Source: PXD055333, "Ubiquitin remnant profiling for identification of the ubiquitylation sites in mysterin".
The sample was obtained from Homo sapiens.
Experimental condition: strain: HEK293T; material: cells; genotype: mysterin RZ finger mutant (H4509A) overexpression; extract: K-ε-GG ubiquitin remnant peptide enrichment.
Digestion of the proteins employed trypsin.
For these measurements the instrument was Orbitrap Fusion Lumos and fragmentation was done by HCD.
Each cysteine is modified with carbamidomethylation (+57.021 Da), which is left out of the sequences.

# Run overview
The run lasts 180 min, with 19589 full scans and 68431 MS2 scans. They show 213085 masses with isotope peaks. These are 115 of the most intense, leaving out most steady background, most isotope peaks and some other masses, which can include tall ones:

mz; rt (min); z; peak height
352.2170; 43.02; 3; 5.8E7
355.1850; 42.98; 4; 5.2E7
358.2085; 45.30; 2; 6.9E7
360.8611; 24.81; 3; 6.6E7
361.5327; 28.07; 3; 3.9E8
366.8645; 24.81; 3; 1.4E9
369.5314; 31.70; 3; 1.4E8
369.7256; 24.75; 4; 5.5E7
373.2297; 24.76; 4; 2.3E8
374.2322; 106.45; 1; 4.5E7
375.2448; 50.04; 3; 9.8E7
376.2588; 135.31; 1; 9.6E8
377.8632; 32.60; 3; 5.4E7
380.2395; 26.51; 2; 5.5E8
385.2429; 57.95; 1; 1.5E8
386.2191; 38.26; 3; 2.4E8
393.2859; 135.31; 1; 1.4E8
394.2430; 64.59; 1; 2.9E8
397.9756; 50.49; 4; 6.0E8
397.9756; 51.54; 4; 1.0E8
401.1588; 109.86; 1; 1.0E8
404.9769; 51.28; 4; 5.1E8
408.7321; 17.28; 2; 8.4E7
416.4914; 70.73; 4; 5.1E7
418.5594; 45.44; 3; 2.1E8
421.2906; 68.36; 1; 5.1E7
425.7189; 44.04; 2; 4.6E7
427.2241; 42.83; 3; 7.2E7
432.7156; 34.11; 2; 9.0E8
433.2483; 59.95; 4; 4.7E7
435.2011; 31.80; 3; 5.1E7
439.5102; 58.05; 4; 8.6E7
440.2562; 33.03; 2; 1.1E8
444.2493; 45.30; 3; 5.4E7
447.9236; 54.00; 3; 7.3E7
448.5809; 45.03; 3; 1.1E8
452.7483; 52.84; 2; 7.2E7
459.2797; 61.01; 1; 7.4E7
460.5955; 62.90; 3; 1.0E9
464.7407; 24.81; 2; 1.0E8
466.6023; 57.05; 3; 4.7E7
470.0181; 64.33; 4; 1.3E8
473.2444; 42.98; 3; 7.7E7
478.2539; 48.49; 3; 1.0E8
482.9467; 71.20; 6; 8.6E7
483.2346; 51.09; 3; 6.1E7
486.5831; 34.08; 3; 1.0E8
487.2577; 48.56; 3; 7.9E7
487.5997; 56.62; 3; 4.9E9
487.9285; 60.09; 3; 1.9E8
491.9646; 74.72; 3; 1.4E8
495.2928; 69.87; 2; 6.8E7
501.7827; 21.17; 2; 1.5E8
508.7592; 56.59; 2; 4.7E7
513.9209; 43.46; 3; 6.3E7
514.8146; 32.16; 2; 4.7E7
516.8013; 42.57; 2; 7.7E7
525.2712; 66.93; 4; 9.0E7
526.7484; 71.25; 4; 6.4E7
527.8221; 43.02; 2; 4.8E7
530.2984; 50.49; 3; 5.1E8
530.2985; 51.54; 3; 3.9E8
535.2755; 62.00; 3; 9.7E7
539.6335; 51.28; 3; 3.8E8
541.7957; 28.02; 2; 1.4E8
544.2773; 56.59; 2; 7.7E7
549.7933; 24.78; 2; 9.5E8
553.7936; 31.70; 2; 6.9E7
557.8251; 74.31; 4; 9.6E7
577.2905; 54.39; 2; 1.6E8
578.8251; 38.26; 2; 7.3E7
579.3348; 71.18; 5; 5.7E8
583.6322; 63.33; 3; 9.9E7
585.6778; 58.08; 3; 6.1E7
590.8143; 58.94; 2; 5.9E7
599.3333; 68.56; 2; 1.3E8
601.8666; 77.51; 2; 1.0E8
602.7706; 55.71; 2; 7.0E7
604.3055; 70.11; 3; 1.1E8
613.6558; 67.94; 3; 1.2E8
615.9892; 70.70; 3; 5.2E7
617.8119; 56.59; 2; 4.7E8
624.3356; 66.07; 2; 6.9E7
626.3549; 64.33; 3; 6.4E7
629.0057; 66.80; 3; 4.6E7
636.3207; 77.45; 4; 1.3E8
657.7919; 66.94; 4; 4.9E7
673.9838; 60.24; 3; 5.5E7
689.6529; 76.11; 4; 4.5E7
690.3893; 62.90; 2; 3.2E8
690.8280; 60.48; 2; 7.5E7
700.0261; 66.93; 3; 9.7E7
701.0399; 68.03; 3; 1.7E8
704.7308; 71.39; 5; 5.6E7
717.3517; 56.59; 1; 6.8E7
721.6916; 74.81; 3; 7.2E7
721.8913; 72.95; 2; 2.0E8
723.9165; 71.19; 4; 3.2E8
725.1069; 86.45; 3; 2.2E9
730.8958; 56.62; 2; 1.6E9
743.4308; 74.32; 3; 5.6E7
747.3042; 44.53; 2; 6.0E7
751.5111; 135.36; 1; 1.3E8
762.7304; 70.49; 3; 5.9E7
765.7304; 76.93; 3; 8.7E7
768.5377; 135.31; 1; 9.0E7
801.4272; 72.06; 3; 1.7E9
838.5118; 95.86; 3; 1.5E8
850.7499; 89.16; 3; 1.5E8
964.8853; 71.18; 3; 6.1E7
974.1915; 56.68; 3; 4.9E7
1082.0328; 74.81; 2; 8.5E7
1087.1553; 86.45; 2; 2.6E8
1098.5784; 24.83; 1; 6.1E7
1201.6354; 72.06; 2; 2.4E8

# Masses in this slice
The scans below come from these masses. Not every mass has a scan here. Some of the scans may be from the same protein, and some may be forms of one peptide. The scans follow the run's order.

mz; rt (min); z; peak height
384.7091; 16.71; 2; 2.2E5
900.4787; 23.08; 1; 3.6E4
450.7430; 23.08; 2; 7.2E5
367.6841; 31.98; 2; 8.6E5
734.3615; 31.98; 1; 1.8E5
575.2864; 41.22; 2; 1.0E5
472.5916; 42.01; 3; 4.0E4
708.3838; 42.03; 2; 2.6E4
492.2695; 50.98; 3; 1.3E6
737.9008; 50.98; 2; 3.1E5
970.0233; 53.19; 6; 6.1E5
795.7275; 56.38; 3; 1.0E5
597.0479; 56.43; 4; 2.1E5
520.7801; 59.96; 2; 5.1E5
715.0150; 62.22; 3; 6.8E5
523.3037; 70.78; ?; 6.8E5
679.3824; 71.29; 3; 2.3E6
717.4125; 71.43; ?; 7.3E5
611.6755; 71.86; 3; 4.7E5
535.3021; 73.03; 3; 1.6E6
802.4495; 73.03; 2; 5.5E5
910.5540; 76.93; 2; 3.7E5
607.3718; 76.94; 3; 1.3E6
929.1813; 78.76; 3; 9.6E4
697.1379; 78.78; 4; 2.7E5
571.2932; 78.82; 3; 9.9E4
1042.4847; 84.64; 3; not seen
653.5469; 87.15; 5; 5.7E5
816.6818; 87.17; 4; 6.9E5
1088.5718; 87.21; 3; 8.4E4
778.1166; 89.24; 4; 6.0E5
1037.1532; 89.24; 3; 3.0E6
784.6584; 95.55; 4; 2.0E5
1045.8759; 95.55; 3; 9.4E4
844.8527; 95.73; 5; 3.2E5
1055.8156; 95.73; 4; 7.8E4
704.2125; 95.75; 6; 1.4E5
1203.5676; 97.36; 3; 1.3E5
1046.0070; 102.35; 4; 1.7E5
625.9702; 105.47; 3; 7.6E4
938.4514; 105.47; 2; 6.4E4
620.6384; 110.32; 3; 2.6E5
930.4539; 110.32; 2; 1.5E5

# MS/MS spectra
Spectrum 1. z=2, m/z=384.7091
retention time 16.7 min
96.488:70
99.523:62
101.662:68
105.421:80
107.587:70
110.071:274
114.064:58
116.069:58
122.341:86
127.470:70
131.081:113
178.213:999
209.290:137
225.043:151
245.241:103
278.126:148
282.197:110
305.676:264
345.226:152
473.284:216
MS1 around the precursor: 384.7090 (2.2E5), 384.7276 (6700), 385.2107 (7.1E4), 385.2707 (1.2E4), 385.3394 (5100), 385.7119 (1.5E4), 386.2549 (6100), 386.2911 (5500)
Peptide: SAHQVAR [more likely than not, 75%] or another sequence or form [less likely, 25%]
Protein: Pyruvate kinase PKM (PKM, P14618), if the peptide is right
Peaks accounted for: 110.071 imm(H) | 131.081 a2 | 278.126 b3-H2O | 305.676 y5++ | 345.226 y3 | 473.284 y4

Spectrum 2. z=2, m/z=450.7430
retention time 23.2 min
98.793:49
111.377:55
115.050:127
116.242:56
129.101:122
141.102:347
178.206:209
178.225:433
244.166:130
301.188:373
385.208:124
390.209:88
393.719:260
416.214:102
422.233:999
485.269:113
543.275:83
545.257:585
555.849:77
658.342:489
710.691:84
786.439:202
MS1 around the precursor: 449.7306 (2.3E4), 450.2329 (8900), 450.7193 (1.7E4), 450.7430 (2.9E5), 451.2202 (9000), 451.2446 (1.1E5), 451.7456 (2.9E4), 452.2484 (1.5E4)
Peptide: K[+114.0429]LEDGPK [almost certain, 99%]
Protein: Elongation factor 1-alpha 1 (EEF1A1, P68104) (or a close relative)
Peaks accounted for: 129.101 y1-H2O | 244.166 y2 | 301.188 y3 | 416.214 y4 | 485.269 b3 | 545.257 y5 | 658.342 y6

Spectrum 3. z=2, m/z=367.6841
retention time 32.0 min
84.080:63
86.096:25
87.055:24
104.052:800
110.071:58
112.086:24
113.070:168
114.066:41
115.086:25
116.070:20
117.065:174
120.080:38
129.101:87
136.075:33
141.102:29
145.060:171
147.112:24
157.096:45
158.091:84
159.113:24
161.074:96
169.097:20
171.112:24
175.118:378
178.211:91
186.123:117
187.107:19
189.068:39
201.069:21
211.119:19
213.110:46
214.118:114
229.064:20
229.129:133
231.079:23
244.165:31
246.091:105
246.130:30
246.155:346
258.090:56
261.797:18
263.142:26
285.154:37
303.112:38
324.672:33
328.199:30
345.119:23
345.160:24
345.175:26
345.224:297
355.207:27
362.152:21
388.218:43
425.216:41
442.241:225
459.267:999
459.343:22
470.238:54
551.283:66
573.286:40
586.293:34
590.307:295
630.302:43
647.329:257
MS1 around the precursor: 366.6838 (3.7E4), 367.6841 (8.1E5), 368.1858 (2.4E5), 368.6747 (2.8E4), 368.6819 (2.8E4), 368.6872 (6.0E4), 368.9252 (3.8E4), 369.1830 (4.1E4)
Peptide: SGMNVAR [almost certain, 98%]
Protein: Pyruvate kinase PKM (PKM, P14618)
Peaks accounted for: 87.055 imm(N) | 104.052 imm(M) | 112.086 imm(R-NH3) | 117.065 a2 | 145.060 b2 | 158.091 y1-NH3 | 161.074 int(GM-CO) | 171.112 int(VA) | 175.118 y1 | 186.123 int(NV-CO) | 189.068 int(GM) | 214.118 int(NV) | 229.129 y2-NH3 | 246.091 int(MN) | 246.155 y2 | 258.090 b3-H2O | 285.154 int(NVA) | 303.112 int(GMN) | 328.199 y3-NH3 | 345.160 int(MNV) | 345.224 y3 | 442.241 y4-NH3 | 459.267 y4 | 573.286 y5-NH3 | 590.307 y5 | 630.302 y6-NH3 | 647.329 y6

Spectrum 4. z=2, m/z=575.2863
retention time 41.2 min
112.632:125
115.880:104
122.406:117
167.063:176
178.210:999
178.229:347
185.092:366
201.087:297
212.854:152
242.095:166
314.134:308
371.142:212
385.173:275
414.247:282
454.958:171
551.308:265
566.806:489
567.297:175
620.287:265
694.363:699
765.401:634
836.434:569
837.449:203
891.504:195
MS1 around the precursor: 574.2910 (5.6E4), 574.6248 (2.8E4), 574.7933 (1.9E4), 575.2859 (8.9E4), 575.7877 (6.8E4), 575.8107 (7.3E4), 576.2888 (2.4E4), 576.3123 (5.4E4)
Peptide: [+42.0106]-AAEAAGGK[+114.0429]YR [highly likely, 90%]
Protein: Exocyst complex component 4 (EXOC4, Q96A65)
Peaks accounted for: 185.092 b2 | 314.134 b3 | 385.173 b4 | 694.363 y5 | 765.401 y6 | 836.434 y7

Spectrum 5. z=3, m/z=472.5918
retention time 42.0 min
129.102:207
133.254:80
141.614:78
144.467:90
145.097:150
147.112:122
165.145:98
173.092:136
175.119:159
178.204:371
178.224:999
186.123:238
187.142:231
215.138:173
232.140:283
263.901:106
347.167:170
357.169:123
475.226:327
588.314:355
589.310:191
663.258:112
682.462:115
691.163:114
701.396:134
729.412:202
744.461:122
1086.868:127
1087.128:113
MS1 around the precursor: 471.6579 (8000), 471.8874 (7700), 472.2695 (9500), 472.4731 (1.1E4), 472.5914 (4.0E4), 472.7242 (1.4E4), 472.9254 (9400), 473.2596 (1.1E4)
Peptide: TAQK[+114.0429]TALLQDGR [almost certain, 99%]
Protein: Protein DPCD (DPCD, Q9BVM2)
Peaks accounted for: 145.097 a2 | 173.092 b2 | 175.119 y1 | 232.140 y2 | 347.167 y3 | 475.226 y4 | 588.314 y5 | 701.396 y6

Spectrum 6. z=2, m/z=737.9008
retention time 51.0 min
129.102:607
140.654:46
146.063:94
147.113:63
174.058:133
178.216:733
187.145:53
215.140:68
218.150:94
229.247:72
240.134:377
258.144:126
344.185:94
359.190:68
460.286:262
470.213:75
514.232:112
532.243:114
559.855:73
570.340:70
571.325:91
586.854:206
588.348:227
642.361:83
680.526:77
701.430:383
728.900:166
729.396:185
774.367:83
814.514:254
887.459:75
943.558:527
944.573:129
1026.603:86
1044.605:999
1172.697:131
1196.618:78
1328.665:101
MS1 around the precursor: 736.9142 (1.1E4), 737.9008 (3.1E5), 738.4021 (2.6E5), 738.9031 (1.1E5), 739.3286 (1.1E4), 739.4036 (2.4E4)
Peptide: [+42.0106]-MEKTELIQK[+114.0429]AK [almost certain, 99%]
Protein: 14-3-3 protein theta (YWHAQ, P27348)
Peaks accounted for: 129.102 y1-H2O | 146.063 a1 | 147.113 y1 | 174.058 b1 | 218.150 y2 | 240.134 int(EK-H2O) | 258.144 int(EK) | 359.190 int(EKT) | 460.286 y3 | 514.232 b4-H2O | 532.243 b4 | 570.340 y4-H2O | 571.325 y4-NH3 | 586.854 y9++ | 588.348 y4 | 701.430 y5 | 728.900 parent-H2O++ | 729.396 parent-H2O++ 13C | 774.367 b6 | 814.514 y6 | 887.459 b7 | 943.558 y7 | 1026.603 y8-H2O | 1044.605 y8 | 1172.697 y9

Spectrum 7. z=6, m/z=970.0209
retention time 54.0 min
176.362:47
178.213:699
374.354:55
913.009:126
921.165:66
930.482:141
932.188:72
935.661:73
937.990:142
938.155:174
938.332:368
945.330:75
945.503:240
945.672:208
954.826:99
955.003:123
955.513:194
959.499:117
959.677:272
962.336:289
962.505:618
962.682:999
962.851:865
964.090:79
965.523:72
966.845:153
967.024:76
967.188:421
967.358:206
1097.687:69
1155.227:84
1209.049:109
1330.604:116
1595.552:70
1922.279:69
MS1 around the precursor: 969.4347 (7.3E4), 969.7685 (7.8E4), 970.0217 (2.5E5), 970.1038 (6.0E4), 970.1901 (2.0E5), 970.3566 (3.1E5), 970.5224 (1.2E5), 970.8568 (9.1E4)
Peptide: none found

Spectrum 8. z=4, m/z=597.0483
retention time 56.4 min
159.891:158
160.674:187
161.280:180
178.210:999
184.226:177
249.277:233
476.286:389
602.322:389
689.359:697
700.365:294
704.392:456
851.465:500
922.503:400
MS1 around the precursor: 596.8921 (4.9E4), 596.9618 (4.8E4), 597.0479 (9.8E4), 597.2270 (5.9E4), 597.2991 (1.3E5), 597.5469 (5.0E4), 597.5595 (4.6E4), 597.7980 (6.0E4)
Peptide: KQTIDNSQGAYQEAFDISK[+114.0429]K [highly likely, 85%] or another sequence or form [less likely, 15%]
Protein: 14-3-3 protein theta (YWHAQ, P27348)
Peaks accounted for: 476.286 y3 | 700.365 b6 | 704.392 y5 | 851.465 y6 | 922.503 y7

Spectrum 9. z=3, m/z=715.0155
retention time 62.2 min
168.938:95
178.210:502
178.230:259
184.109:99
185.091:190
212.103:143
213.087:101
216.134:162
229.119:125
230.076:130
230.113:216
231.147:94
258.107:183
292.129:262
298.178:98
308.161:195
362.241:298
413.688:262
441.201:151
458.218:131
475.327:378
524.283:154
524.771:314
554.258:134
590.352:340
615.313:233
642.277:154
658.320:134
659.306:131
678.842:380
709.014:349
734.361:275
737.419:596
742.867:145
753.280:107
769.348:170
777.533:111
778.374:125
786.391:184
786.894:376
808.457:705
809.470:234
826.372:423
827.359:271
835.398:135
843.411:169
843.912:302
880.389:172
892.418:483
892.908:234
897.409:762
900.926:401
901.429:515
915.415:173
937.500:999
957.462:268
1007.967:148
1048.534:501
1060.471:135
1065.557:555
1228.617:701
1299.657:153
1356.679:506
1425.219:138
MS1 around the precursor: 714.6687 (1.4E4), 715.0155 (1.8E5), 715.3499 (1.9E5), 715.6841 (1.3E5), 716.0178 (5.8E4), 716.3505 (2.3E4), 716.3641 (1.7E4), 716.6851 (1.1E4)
Peptide: QTIDNSQGAYQEAFDISKK [almost certain, 99%]
Protein: 14-3-3 protein theta (YWHAQ, P27348)
Peaks accounted for: 212.103 b2-H2O | 213.087 b2-NH3 | 216.134 int(SK) | 229.119 int(ID) | 230.076 int(DN) | 230.113 b2 | 258.107 int(QE) | 292.129 int(YQ) | 362.241 y3 | 441.201 b4-NH3 | 458.218 b4 | 475.327 y4 | 524.283 y9-H2O++ | 524.771 y9-NH3++ | 554.258 b5-H2O | 590.352 y5 | 642.277 b6-NH3 | 659.306 b6 | 678.842 y12++ | 709.014 parent-H2O+++ | 734.361 y13-NH3++ | 737.419 y6 | 742.867 y13++ | 769.348 b7-H2O | 786.391 y14++ | 808.457 y7 | 826.372 b8-H2O | 827.359 b8-NH3 | 843.411 y15++ | 843.912 y15++ 13C | 892.418 y16-NH3++ | 897.409 b9-H2O | 900.926 y16++ | 901.429 y16++ 13C | 915.415 b9 | 937.500 y8 | 957.462 y17++ | 1048.534 y9-NH3 | 1060.471 b10-H2O | 1065.557 y9 | 1228.617 y10 | 1299.657 y11 | 1356.679 y12

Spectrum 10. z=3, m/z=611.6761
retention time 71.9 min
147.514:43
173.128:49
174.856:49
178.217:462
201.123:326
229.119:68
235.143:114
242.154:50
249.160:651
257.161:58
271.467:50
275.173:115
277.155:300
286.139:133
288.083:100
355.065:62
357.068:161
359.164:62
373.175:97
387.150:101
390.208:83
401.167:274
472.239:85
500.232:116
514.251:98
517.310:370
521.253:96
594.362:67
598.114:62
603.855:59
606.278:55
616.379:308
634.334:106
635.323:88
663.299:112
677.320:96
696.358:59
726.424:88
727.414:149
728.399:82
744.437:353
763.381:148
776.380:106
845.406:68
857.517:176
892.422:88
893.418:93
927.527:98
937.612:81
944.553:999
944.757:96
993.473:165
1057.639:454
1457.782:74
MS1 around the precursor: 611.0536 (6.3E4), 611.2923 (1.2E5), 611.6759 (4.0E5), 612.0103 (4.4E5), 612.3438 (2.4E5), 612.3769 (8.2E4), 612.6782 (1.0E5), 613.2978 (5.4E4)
Peptide: IYVDDGLISLQVK[+114.0429]QK [almost certain, 99%]
Protein: Pyruvate kinase PKM (PKM, P14618)
Peaks accounted for: 173.128 int(IS-CO) | 201.123 int(IS) | 249.160 a2 | 257.161 y2-H2O | 275.173 y2 | 277.155 b2 | 286.139 int(DGL) | 288.083 int(DDG) | 387.150 int(VDDG) | 401.167 int(DDGL) | 517.310 y3 | 606.278 b5 | 616.379 y4 | 663.299 b6 | 727.414 y5-NH3 | 744.437 y5 | 776.380 b7 | 857.517 y6 | 927.527 y7-NH3 | 944.553 y7 | 1057.639 y8

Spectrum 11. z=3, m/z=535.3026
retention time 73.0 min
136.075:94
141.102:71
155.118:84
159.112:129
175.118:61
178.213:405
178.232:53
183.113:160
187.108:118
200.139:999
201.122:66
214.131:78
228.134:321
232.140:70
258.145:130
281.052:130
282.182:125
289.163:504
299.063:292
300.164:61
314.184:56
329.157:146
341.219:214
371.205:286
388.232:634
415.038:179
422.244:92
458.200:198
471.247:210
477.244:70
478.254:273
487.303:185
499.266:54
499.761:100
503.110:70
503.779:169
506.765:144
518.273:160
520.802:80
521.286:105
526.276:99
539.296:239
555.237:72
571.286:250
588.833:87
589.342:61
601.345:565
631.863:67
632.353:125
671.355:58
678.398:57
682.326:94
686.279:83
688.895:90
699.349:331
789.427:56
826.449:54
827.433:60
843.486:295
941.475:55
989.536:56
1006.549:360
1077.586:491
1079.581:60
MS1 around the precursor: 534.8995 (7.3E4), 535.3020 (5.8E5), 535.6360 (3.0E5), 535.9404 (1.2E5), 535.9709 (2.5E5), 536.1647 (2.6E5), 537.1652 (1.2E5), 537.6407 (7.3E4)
Peptide: NLLSVAYK[+114.0429]NVVGGR [almost certain, 99%]
Protein: 14-3-3 protein theta (YWHAQ, P27348)
Peaks accounted for: 136.075 imm(Y) | 159.112 int(SV-CO) | 175.118 y1 | 183.113 int(LS-H2O) | 187.108 int(SV) | 200.139 a2 | 201.122 int(LS) | 214.131 y2-H2O | 228.134 b2 | 232.140 y2 | 258.145 int(SVA) | 289.163 y3 | 341.219 b3 | 371.205 y4-NH3 | 388.232 y4 | 422.244 y7++ | 477.244 int(AYK[+114.0429]) | 487.303 y5 | 503.779 y8++ | 539.296 y9++ | 588.833 y10++ | 601.345 y6 | 632.353 y11++ | 688.895 y12++ | 826.449 y7-NH3 | 843.486 y7 | 989.536 y8-NH3 | 1006.549 y8 | 1077.586 y9

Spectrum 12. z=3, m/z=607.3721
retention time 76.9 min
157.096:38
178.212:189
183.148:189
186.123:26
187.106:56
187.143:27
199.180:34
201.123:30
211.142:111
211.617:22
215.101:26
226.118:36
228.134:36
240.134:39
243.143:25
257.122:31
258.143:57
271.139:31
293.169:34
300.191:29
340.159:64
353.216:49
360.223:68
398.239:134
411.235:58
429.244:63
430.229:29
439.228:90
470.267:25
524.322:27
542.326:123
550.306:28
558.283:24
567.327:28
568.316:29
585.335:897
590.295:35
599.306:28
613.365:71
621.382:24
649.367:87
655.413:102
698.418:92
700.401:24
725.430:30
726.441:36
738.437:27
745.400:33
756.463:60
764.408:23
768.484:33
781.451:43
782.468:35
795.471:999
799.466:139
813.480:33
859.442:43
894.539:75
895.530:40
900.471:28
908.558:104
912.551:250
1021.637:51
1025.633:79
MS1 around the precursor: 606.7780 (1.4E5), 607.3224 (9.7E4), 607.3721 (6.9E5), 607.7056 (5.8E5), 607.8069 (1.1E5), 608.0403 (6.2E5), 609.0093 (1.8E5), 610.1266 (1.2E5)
Peptide: GVTIK[+114.0429]SVILPLPQNVK [almost certain, 99%]
Protein: Translation initiation factor eIF2 assembly protein (CDC123, O75794)
Peaks accounted for: 157.096 b2 | 183.148 int(LP-CO) | 187.106 int(SV) | 201.123 int(VT) | 211.142 int(LP) | 226.118 int(PQ) | 240.134 b3-H2O | 258.143 b3 | 293.169 y5++ | 300.191 int(SVI) | 340.159 int(PQN) | 353.216 b4-H2O | 360.223 y3 | 398.239 y7++ | 411.235 int(K[+114.0429]SV-H2O) | 429.244 int(K[+114.0429]SV) | 439.228 int(PQNV) | 542.326 int(IK[+114.0429]SV) | 585.335 y5 | 613.365 b5 | 649.367 int(PLPQNV) | 698.418 y6 | 700.401 b6 | 781.451 b7-H2O | 795.471 y7 | 799.466 b7 | 894.539 b8-H2O | 895.530 b8-NH3 | 908.558 y8 | 912.551 b8 | 1021.637 y9 | 1025.633 b9

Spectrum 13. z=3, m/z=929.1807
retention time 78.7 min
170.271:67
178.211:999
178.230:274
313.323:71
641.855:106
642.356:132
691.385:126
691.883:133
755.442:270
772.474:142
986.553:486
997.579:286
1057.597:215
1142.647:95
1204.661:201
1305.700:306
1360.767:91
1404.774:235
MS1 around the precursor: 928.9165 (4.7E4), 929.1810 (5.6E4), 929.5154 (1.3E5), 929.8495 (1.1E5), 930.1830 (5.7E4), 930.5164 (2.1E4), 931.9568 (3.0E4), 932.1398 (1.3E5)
Peptide: RVETGVLK[+114.0429]PGMVVTFAPVNVTTEVK [highly likely, 90%]
Protein: Elongation factor 1-alpha 1 (EEF1A1, P68104) (or a close relative)
Peaks accounted for: 641.855 b11++ | 642.356 b6 | 691.385 b12++ | 691.883 b12++ 13C | 755.442 b7 | 986.553 y9 | 997.579 b8 | 1057.597 y10 | 1204.661 y11 | 1305.700 y12 | 1404.774 y13

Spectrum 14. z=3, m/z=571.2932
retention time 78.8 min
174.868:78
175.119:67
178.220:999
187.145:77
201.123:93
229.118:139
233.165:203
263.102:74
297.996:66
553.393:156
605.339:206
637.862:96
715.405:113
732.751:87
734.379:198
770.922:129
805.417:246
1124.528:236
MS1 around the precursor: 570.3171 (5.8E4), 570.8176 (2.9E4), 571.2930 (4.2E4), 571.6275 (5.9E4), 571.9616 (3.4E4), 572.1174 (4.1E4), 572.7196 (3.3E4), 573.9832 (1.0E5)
Peptide: LFDLVDGFAESTK[+114.0429]R [highly likely, 90%]
Protein: Neurofibromin (NF1, P21359)
Peaks accounted for: 175.119 y1 | 233.165 a2 | 605.339 y4 | 734.379 y5 | 805.417 y6 | 1124.528 y9

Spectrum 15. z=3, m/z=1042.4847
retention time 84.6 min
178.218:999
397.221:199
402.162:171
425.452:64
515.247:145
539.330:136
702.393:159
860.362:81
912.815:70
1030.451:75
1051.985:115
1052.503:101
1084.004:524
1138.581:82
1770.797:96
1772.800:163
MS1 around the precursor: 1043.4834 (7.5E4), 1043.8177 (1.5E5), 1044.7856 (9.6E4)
Peptide: SGDAAIVDMVPGK[+114.0429]PM[+15.9949]CVESFSDYPPLGR [about even, 60%] or another sequence or form [about even, 40%]
Protein: Elongation factor 1-alpha 1 (EEF1A1, P68104) (or a close relative), if the peptide is right
Peaks accounted for: 397.221 int(PGK[+114.0429]) | 402.162 b5 | 515.247 b6 | 539.330 y5 | 702.393 y6 | 1084.004 y18++ | 1770.797 y15

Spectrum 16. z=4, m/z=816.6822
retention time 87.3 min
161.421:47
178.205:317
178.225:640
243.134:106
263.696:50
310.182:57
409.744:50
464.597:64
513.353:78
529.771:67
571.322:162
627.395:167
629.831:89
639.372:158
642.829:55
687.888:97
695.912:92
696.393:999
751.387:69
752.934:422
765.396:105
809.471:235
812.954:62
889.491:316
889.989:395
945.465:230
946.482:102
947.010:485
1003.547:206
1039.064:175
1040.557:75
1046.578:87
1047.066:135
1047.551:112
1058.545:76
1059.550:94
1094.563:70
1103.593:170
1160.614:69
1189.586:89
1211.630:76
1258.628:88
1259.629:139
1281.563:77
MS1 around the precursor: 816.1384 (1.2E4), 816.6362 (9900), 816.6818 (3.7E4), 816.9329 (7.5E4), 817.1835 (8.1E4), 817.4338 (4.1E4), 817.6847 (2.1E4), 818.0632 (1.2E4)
Peptide: KDGNASGTTLLEALDCILPPTRPTDK[+114.0429]PLR [highly likely, 90%]
Protein: Elongation factor 1-alpha 1 (EEF1A1, P68104) (or a close relative)
Peaks accounted for: 243.134 int(LE) | 464.597 y11+++ | 627.395 y4 | 696.393 y11++ | 752.934 y12++ | 809.471 y13++ | 889.491 y14++ | 889.989 y14++ 13C | 945.465 b10 | 947.010 y15++ | 1003.547 y16++ | 1039.064 y17++ | 1058.545 b11 | 1059.550 b11 13C | 1103.593 y18++ | 1258.628 b13

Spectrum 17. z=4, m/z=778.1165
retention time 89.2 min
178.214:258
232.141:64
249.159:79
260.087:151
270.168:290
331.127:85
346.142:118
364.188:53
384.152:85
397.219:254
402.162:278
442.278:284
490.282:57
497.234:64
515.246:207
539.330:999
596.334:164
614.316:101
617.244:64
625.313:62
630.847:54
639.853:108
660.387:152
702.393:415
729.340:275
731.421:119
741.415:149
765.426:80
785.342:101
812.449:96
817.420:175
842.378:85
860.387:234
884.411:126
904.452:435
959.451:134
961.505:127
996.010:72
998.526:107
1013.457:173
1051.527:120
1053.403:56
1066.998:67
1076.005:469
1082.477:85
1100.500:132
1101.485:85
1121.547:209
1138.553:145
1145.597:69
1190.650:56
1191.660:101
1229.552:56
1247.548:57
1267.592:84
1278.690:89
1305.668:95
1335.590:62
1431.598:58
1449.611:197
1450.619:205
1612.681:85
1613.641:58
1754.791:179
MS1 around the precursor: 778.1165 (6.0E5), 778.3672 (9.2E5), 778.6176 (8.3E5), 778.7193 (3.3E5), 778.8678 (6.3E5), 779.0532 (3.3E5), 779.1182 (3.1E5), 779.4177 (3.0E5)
Peptide: SGDAAIVDMVPGK[+114.0429]PMCVESFSDYPPLGR [almost certain, 99%]
Protein: Elongation factor 1-alpha 1 (EEF1A1, P68104) (or a close relative)
Peaks accounted for: 232.141 y2 | 260.087 b3 | 270.168 y5++ | 331.127 b4 | 346.142 int(VDM) | 384.152 b5-H2O | 397.219 int(PGK[+114.0429]) | 402.162 b5 | 442.278 y4 | 497.234 b6-H2O | 515.246 b6 | 539.330 y5 | 614.316 b7 | 617.244 int(PMCVE) | 625.313 int(PGK[+114.0429]PM) | 702.393 y6 | 729.340 b8 | 785.342 int(PGK[+114.0429]PMC) | 817.420 y7 | 842.378 b9-H2O | 860.387 b9 | 904.452 y8 | 959.451 b10 | 1051.527 y9 | 1066.998 y18-H2O++ | 1076.005 y18++ | 1138.553 y10 | 1267.592 y11 | 1754.791 y15

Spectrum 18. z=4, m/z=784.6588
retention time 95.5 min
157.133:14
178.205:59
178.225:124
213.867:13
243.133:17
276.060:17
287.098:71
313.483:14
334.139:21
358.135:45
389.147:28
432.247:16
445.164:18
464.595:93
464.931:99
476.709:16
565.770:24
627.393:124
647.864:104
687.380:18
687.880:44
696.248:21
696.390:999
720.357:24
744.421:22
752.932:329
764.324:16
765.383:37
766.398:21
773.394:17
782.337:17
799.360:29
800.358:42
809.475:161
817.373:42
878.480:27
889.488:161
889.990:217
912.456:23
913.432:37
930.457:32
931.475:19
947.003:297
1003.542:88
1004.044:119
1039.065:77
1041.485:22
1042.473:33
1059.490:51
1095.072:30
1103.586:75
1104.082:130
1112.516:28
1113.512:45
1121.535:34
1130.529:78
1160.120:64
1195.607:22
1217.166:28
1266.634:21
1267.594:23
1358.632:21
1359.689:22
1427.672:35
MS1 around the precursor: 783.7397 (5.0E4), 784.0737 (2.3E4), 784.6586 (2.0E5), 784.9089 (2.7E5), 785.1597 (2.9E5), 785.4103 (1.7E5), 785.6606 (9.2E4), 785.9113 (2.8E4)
Compared with scan 16, the neutral mass is about 128.09 Da lighter. Shared peaks include that scan's y11+++, y12++, y13++, y14++, y15++, y16++, y17++ and y18++. Moved by the same mass: that scan's b10 to 817.373 (b9 here), b11 to 930.457 (b10 here), b13 to 1130.529 (b12 here).
Peptide: DGNASGTTLLEALDCILPPTRPTDK[+114.0429]PLR [almost certain, 99%]
Protein: Elongation factor 1-alpha 1 (EEF1A1, P68104) (or a close relative)
Peaks accounted for: 243.133 int(LE) | 287.098 b3 | 358.135 b4 | 389.147 int(LDC) | 432.247 y10+++ | 445.164 b5 | 464.595 y11+++ | 464.931 y11+++ 13C | 627.393 y4 | 647.864 y10++ | 687.380 y11-H2O++ | 687.880 y11-NH3++ | 696.390 y11++ | 744.421 y12-NH3++ | 752.932 y12++ | 799.360 b9-H2O | 809.475 y13++ | 817.373 b9 | 889.488 y14++ | 889.990 y14++ 13C | 913.432 b10-NH3 | 930.457 b10 | 947.003 y15++ | 1003.542 y16++ | 1004.044 y16++ 13C | 1039.065 y17++ | 1041.485 b11-H2O | 1042.473 b11-NH3 | 1059.490 b11 | 1095.072 y18-NH3++ | 1103.586 y18++ | 1104.082 y18++ 13C | 1112.516 b12-H2O | 1113.512 b12-NH3 | 1130.529 b12 | 1160.120 y19++ | 1358.632 b14

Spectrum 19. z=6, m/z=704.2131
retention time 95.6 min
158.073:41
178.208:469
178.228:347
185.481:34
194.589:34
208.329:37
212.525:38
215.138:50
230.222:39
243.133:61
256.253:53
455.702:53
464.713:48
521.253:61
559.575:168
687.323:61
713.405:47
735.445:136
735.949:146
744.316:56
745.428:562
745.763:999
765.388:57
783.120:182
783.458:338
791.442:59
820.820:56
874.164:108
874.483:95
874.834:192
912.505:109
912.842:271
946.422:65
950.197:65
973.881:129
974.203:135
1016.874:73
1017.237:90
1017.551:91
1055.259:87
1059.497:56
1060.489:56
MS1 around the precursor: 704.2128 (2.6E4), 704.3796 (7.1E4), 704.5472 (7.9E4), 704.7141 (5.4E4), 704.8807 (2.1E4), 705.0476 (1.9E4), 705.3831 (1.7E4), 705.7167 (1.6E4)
Peptide: K[+114.0429]DGNASGTTLLEALDCILPPTRPTDKPLRLPLQDVYK [highly likely, 90%]
Protein: Elongation factor 1-alpha 1 (EEF1A1, P68104) (or a close relative)
Peaks accounted for: 464.713 b9-H2O++ | 521.253 b10-H2O++ | 735.445 y12++ | 735.949 y12++ 13C | 744.316 b7 | 745.428 y19+++ | 745.763 y19+++ 13C | 783.120 y20+++ | 783.458 y20+++ 13C | 820.820 y21+++ | 874.164 y22+++ | 912.505 y23+++ | 912.842 y23+++ 13C | 946.422 b9 | 950.197 y24+++ | 973.881 y25+++ | 1016.874 y26+++ | 1059.497 b10

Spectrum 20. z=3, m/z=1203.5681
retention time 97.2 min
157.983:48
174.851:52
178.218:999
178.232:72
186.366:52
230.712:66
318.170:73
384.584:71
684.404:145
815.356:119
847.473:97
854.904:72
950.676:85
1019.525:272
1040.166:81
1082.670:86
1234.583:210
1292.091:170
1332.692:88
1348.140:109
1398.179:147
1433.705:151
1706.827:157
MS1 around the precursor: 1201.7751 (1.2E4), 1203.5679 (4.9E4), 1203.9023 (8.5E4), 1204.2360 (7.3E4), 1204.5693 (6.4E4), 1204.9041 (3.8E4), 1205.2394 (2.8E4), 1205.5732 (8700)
Peptide: AEGSDVANAVLDGADCIMLSGETAK[+114.0429]GDYPLEAVR [about even, 60%] or another sequence or form [about even, 40%]
Protein: Pyruvate kinase PKM (PKM, P14618), if the peptide is right
Peaks accounted for: 684.404 y6 | 815.356 b9 | 847.473 y7 | 1019.525 y9 | 1332.692 y11 | 1348.140 y24++ | 1706.827 y15

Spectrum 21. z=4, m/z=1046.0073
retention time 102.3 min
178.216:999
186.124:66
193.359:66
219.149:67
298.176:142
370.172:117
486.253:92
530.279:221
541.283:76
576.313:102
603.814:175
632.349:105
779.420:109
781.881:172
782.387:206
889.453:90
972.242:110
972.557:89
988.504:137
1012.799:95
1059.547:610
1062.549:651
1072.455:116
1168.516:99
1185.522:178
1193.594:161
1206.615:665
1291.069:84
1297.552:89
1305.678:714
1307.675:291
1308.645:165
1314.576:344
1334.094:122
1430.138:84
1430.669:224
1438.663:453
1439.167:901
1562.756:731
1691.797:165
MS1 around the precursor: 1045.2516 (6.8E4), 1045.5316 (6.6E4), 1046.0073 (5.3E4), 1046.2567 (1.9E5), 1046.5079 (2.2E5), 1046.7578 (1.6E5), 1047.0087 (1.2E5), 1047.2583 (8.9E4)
Peptide: KIGYNPDTVAFVPISGWNGDNMLEPSANMPWFK[+114.0429]GWK [highly likely, 90%]
Protein: Elongation factor 1-alpha 1 (EEF1A1, P68104) (or a close relative)
Peaks accounted for: 298.176 int(PIS) | 370.172 int(PSAN) | 530.279 b10++ | 576.313 b5 | 603.814 b11++ | 632.349 y4 | 779.420 y5 | 781.881 y12++ | 782.387 y12++ 13C | 889.453 b8 | 988.504 b9 | 1059.547 b10 | 1062.549 y7 | 1168.516 y19++ | 1193.594 y8 | 1206.615 b11 | 1305.678 b12 | 1430.138 y24-NH3++ | 1438.663 y24++ | 1439.167 y24++ 13C | 1562.756 y12 | 1691.797 y13

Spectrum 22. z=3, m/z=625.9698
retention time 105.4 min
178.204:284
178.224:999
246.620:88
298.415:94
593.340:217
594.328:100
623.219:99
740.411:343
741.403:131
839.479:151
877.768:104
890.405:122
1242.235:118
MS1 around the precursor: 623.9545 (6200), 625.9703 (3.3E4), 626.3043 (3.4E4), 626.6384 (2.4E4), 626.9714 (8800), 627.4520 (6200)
Peptide: FGVEQDVDM[+15.9949]VFASFIR [highly likely, 90%]
Protein: Pyruvate kinase PKM (PKM, P14618)
Peaks accounted for: 593.340 y5 | 740.411 y6 | 839.479 y7 | 890.405 b8

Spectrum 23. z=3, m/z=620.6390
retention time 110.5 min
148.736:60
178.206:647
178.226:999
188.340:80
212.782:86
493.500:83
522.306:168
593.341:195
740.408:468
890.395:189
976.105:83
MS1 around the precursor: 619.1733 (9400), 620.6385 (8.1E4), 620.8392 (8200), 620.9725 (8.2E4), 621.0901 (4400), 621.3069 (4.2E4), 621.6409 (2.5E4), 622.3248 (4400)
Relative to scan 22, this peptide measures about 15.99 Da lighter. Shared peaks include that scan's b8, y5 and y6.
Peptide: FGVEQDVDMVFASFIR [highly likely, 90%]
Protein: Pyruvate kinase PKM (PKM, P14618)
Peaks accounted for: 522.306 y4 | 593.341 y5 | 740.408 y6 | 890.395 b8

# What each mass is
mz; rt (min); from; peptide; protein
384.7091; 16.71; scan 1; SAHQVAR (uncertain); PKM, if the peptide is right
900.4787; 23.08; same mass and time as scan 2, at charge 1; K[+114.0429]LEDGPK; EEF1A1 (or a close relative)
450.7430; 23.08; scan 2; K[+114.0429]LEDGPK; EEF1A1 (or a close relative)
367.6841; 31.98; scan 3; SGMNVAR; PKM
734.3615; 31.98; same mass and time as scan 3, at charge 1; SGMNVAR; PKM
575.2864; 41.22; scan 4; [+42.0106]-AAEAAGGK[+114.0429]YR; EXOC4
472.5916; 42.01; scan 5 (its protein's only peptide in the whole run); TAQK[+114.0429]TALLQDGR; DPCD (rests on one peptide)
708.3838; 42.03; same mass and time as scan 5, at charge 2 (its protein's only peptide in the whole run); TAQK[+114.0429]TALLQDGR; DPCD (rests on one peptide)
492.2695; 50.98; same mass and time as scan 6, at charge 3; [+42.0106]-MEKTELIQK[+114.0429]AK; YWHAQ
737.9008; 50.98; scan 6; [+42.0106]-MEKTELIQK[+114.0429]AK; YWHAQ
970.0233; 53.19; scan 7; unassigned; -
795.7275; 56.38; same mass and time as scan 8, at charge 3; KQTIDNSQGAYQEAFDISK[+114.0429]K; YWHAQ
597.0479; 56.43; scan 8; KQTIDNSQGAYQEAFDISK[+114.0429]K; YWHAQ
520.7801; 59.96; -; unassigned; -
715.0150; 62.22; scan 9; QTIDNSQGAYQEAFDISKK; YWHAQ
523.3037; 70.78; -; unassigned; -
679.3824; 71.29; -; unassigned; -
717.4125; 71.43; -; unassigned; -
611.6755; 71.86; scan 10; IYVDDGLISLQVK[+114.0429]QK; PKM
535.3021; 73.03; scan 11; NLLSVAYK[+114.0429]NVVGGR; YWHAQ
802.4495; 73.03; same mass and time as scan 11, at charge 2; NLLSVAYK[+114.0429]NVVGGR; YWHAQ
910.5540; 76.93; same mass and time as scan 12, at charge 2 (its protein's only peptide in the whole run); GVTIK[+114.0429]SVILPLPQNVK; CDC123 (rests on one peptide)
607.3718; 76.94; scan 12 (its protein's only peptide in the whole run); GVTIK[+114.0429]SVILPLPQNVK; CDC123 (rests on one peptide)
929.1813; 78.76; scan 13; RVETGVLK[+114.0429]PGMVVTFAPVNVTTEVK; EEF1A1 (or a close relative)
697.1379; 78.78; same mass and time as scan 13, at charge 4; RVETGVLK[+114.0429]PGMVVTFAPVNVTTEVK; EEF1A1 (or a close relative)
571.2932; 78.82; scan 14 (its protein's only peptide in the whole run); LFDLVDGFAESTK[+114.0429]R; NF1 (rests on one peptide)
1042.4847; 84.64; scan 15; SGDAAIVDMVPGK[+114.0429]PM[+15.9949]CVESFSDYPPLGR (uncertain); EEF1A1 (or a close relative), if the peptide is right
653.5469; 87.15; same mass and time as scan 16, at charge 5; KDGNASGTTLLEALDCILPPTRPTDK[+114.0429]PLR; EEF1A1 (or a close relative)
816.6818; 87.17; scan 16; KDGNASGTTLLEALDCILPPTRPTDK[+114.0429]PLR; EEF1A1 (or a close relative)
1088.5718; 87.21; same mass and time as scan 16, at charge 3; KDGNASGTTLLEALDCILPPTRPTDK[+114.0429]PLR; EEF1A1 (or a close relative)
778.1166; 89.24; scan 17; SGDAAIVDMVPGK[+114.0429]PMCVESFSDYPPLGR; EEF1A1 (or a close relative)
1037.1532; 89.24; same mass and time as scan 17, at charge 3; SGDAAIVDMVPGK[+114.0429]PMCVESFSDYPPLGR; EEF1A1 (or a close relative)
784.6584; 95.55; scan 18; DGNASGTTLLEALDCILPPTRPTDK[+114.0429]PLR; EEF1A1 (or a close relative)
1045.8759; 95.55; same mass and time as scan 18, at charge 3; DGNASGTTLLEALDCILPPTRPTDK[+114.0429]PLR; EEF1A1 (or a close relative)
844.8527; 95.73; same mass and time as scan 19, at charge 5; K[+114.0429]DGNASGTTLLEALDCILPPTRPTDKPLRLPLQDVYK; EEF1A1 (or a close relative)
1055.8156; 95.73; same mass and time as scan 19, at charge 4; K[+114.0429]DGNASGTTLLEALDCILPPTRPTDKPLRLPLQDVYK; EEF1A1 (or a close relative)
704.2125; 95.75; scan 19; K[+114.0429]DGNASGTTLLEALDCILPPTRPTDKPLRLPLQDVYK; EEF1A1 (or a close relative)
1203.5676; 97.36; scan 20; AEGSDVANAVLDGADCIMLSGETAK[+114.0429]GDYPLEAVR (uncertain); PKM, if the peptide is right
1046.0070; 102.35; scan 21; KIGYNPDTVAFVPISGWNGDNMLEPSANMPWFK[+114.0429]GWK; EEF1A1 (or a close relative)
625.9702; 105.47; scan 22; FGVEQDVDM[+15.9949]VFASFIR; PKM
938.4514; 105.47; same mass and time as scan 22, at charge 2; FGVEQDVDM[+15.9949]VFASFIR; PKM
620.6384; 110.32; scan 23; FGVEQDVDMVFASFIR; PKM
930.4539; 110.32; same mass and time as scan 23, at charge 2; FGVEQDVDMVFASFIR; PKM

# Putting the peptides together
- Scans 2, 13, 16, 17, 18, 19 and 21: 7 peptides of Elongation factor 1-alpha 1 (EEF1A1, P68104). These scans cover residues 180-215, 219-255, 266-290, 386-392 and 396-423 of its 462 residues. Each could also come from a close relative. Scan 15 may belong here too.
- Scans 3, 10, 22 and 23: 3 peptides of Pyruvate kinase PKM (PKM, P14618). These scans cover residues 67-73, 174-188 and 231-246 of its 531 residues. Scans 1 and 20 may belong here too.
- Scans 6, 8, 9 and 11: 4 peptides of 14-3-3 protein theta (YWHAQ, P27348). These scans cover residues 1-11, 42-55 and 139-158 of its 245 residues.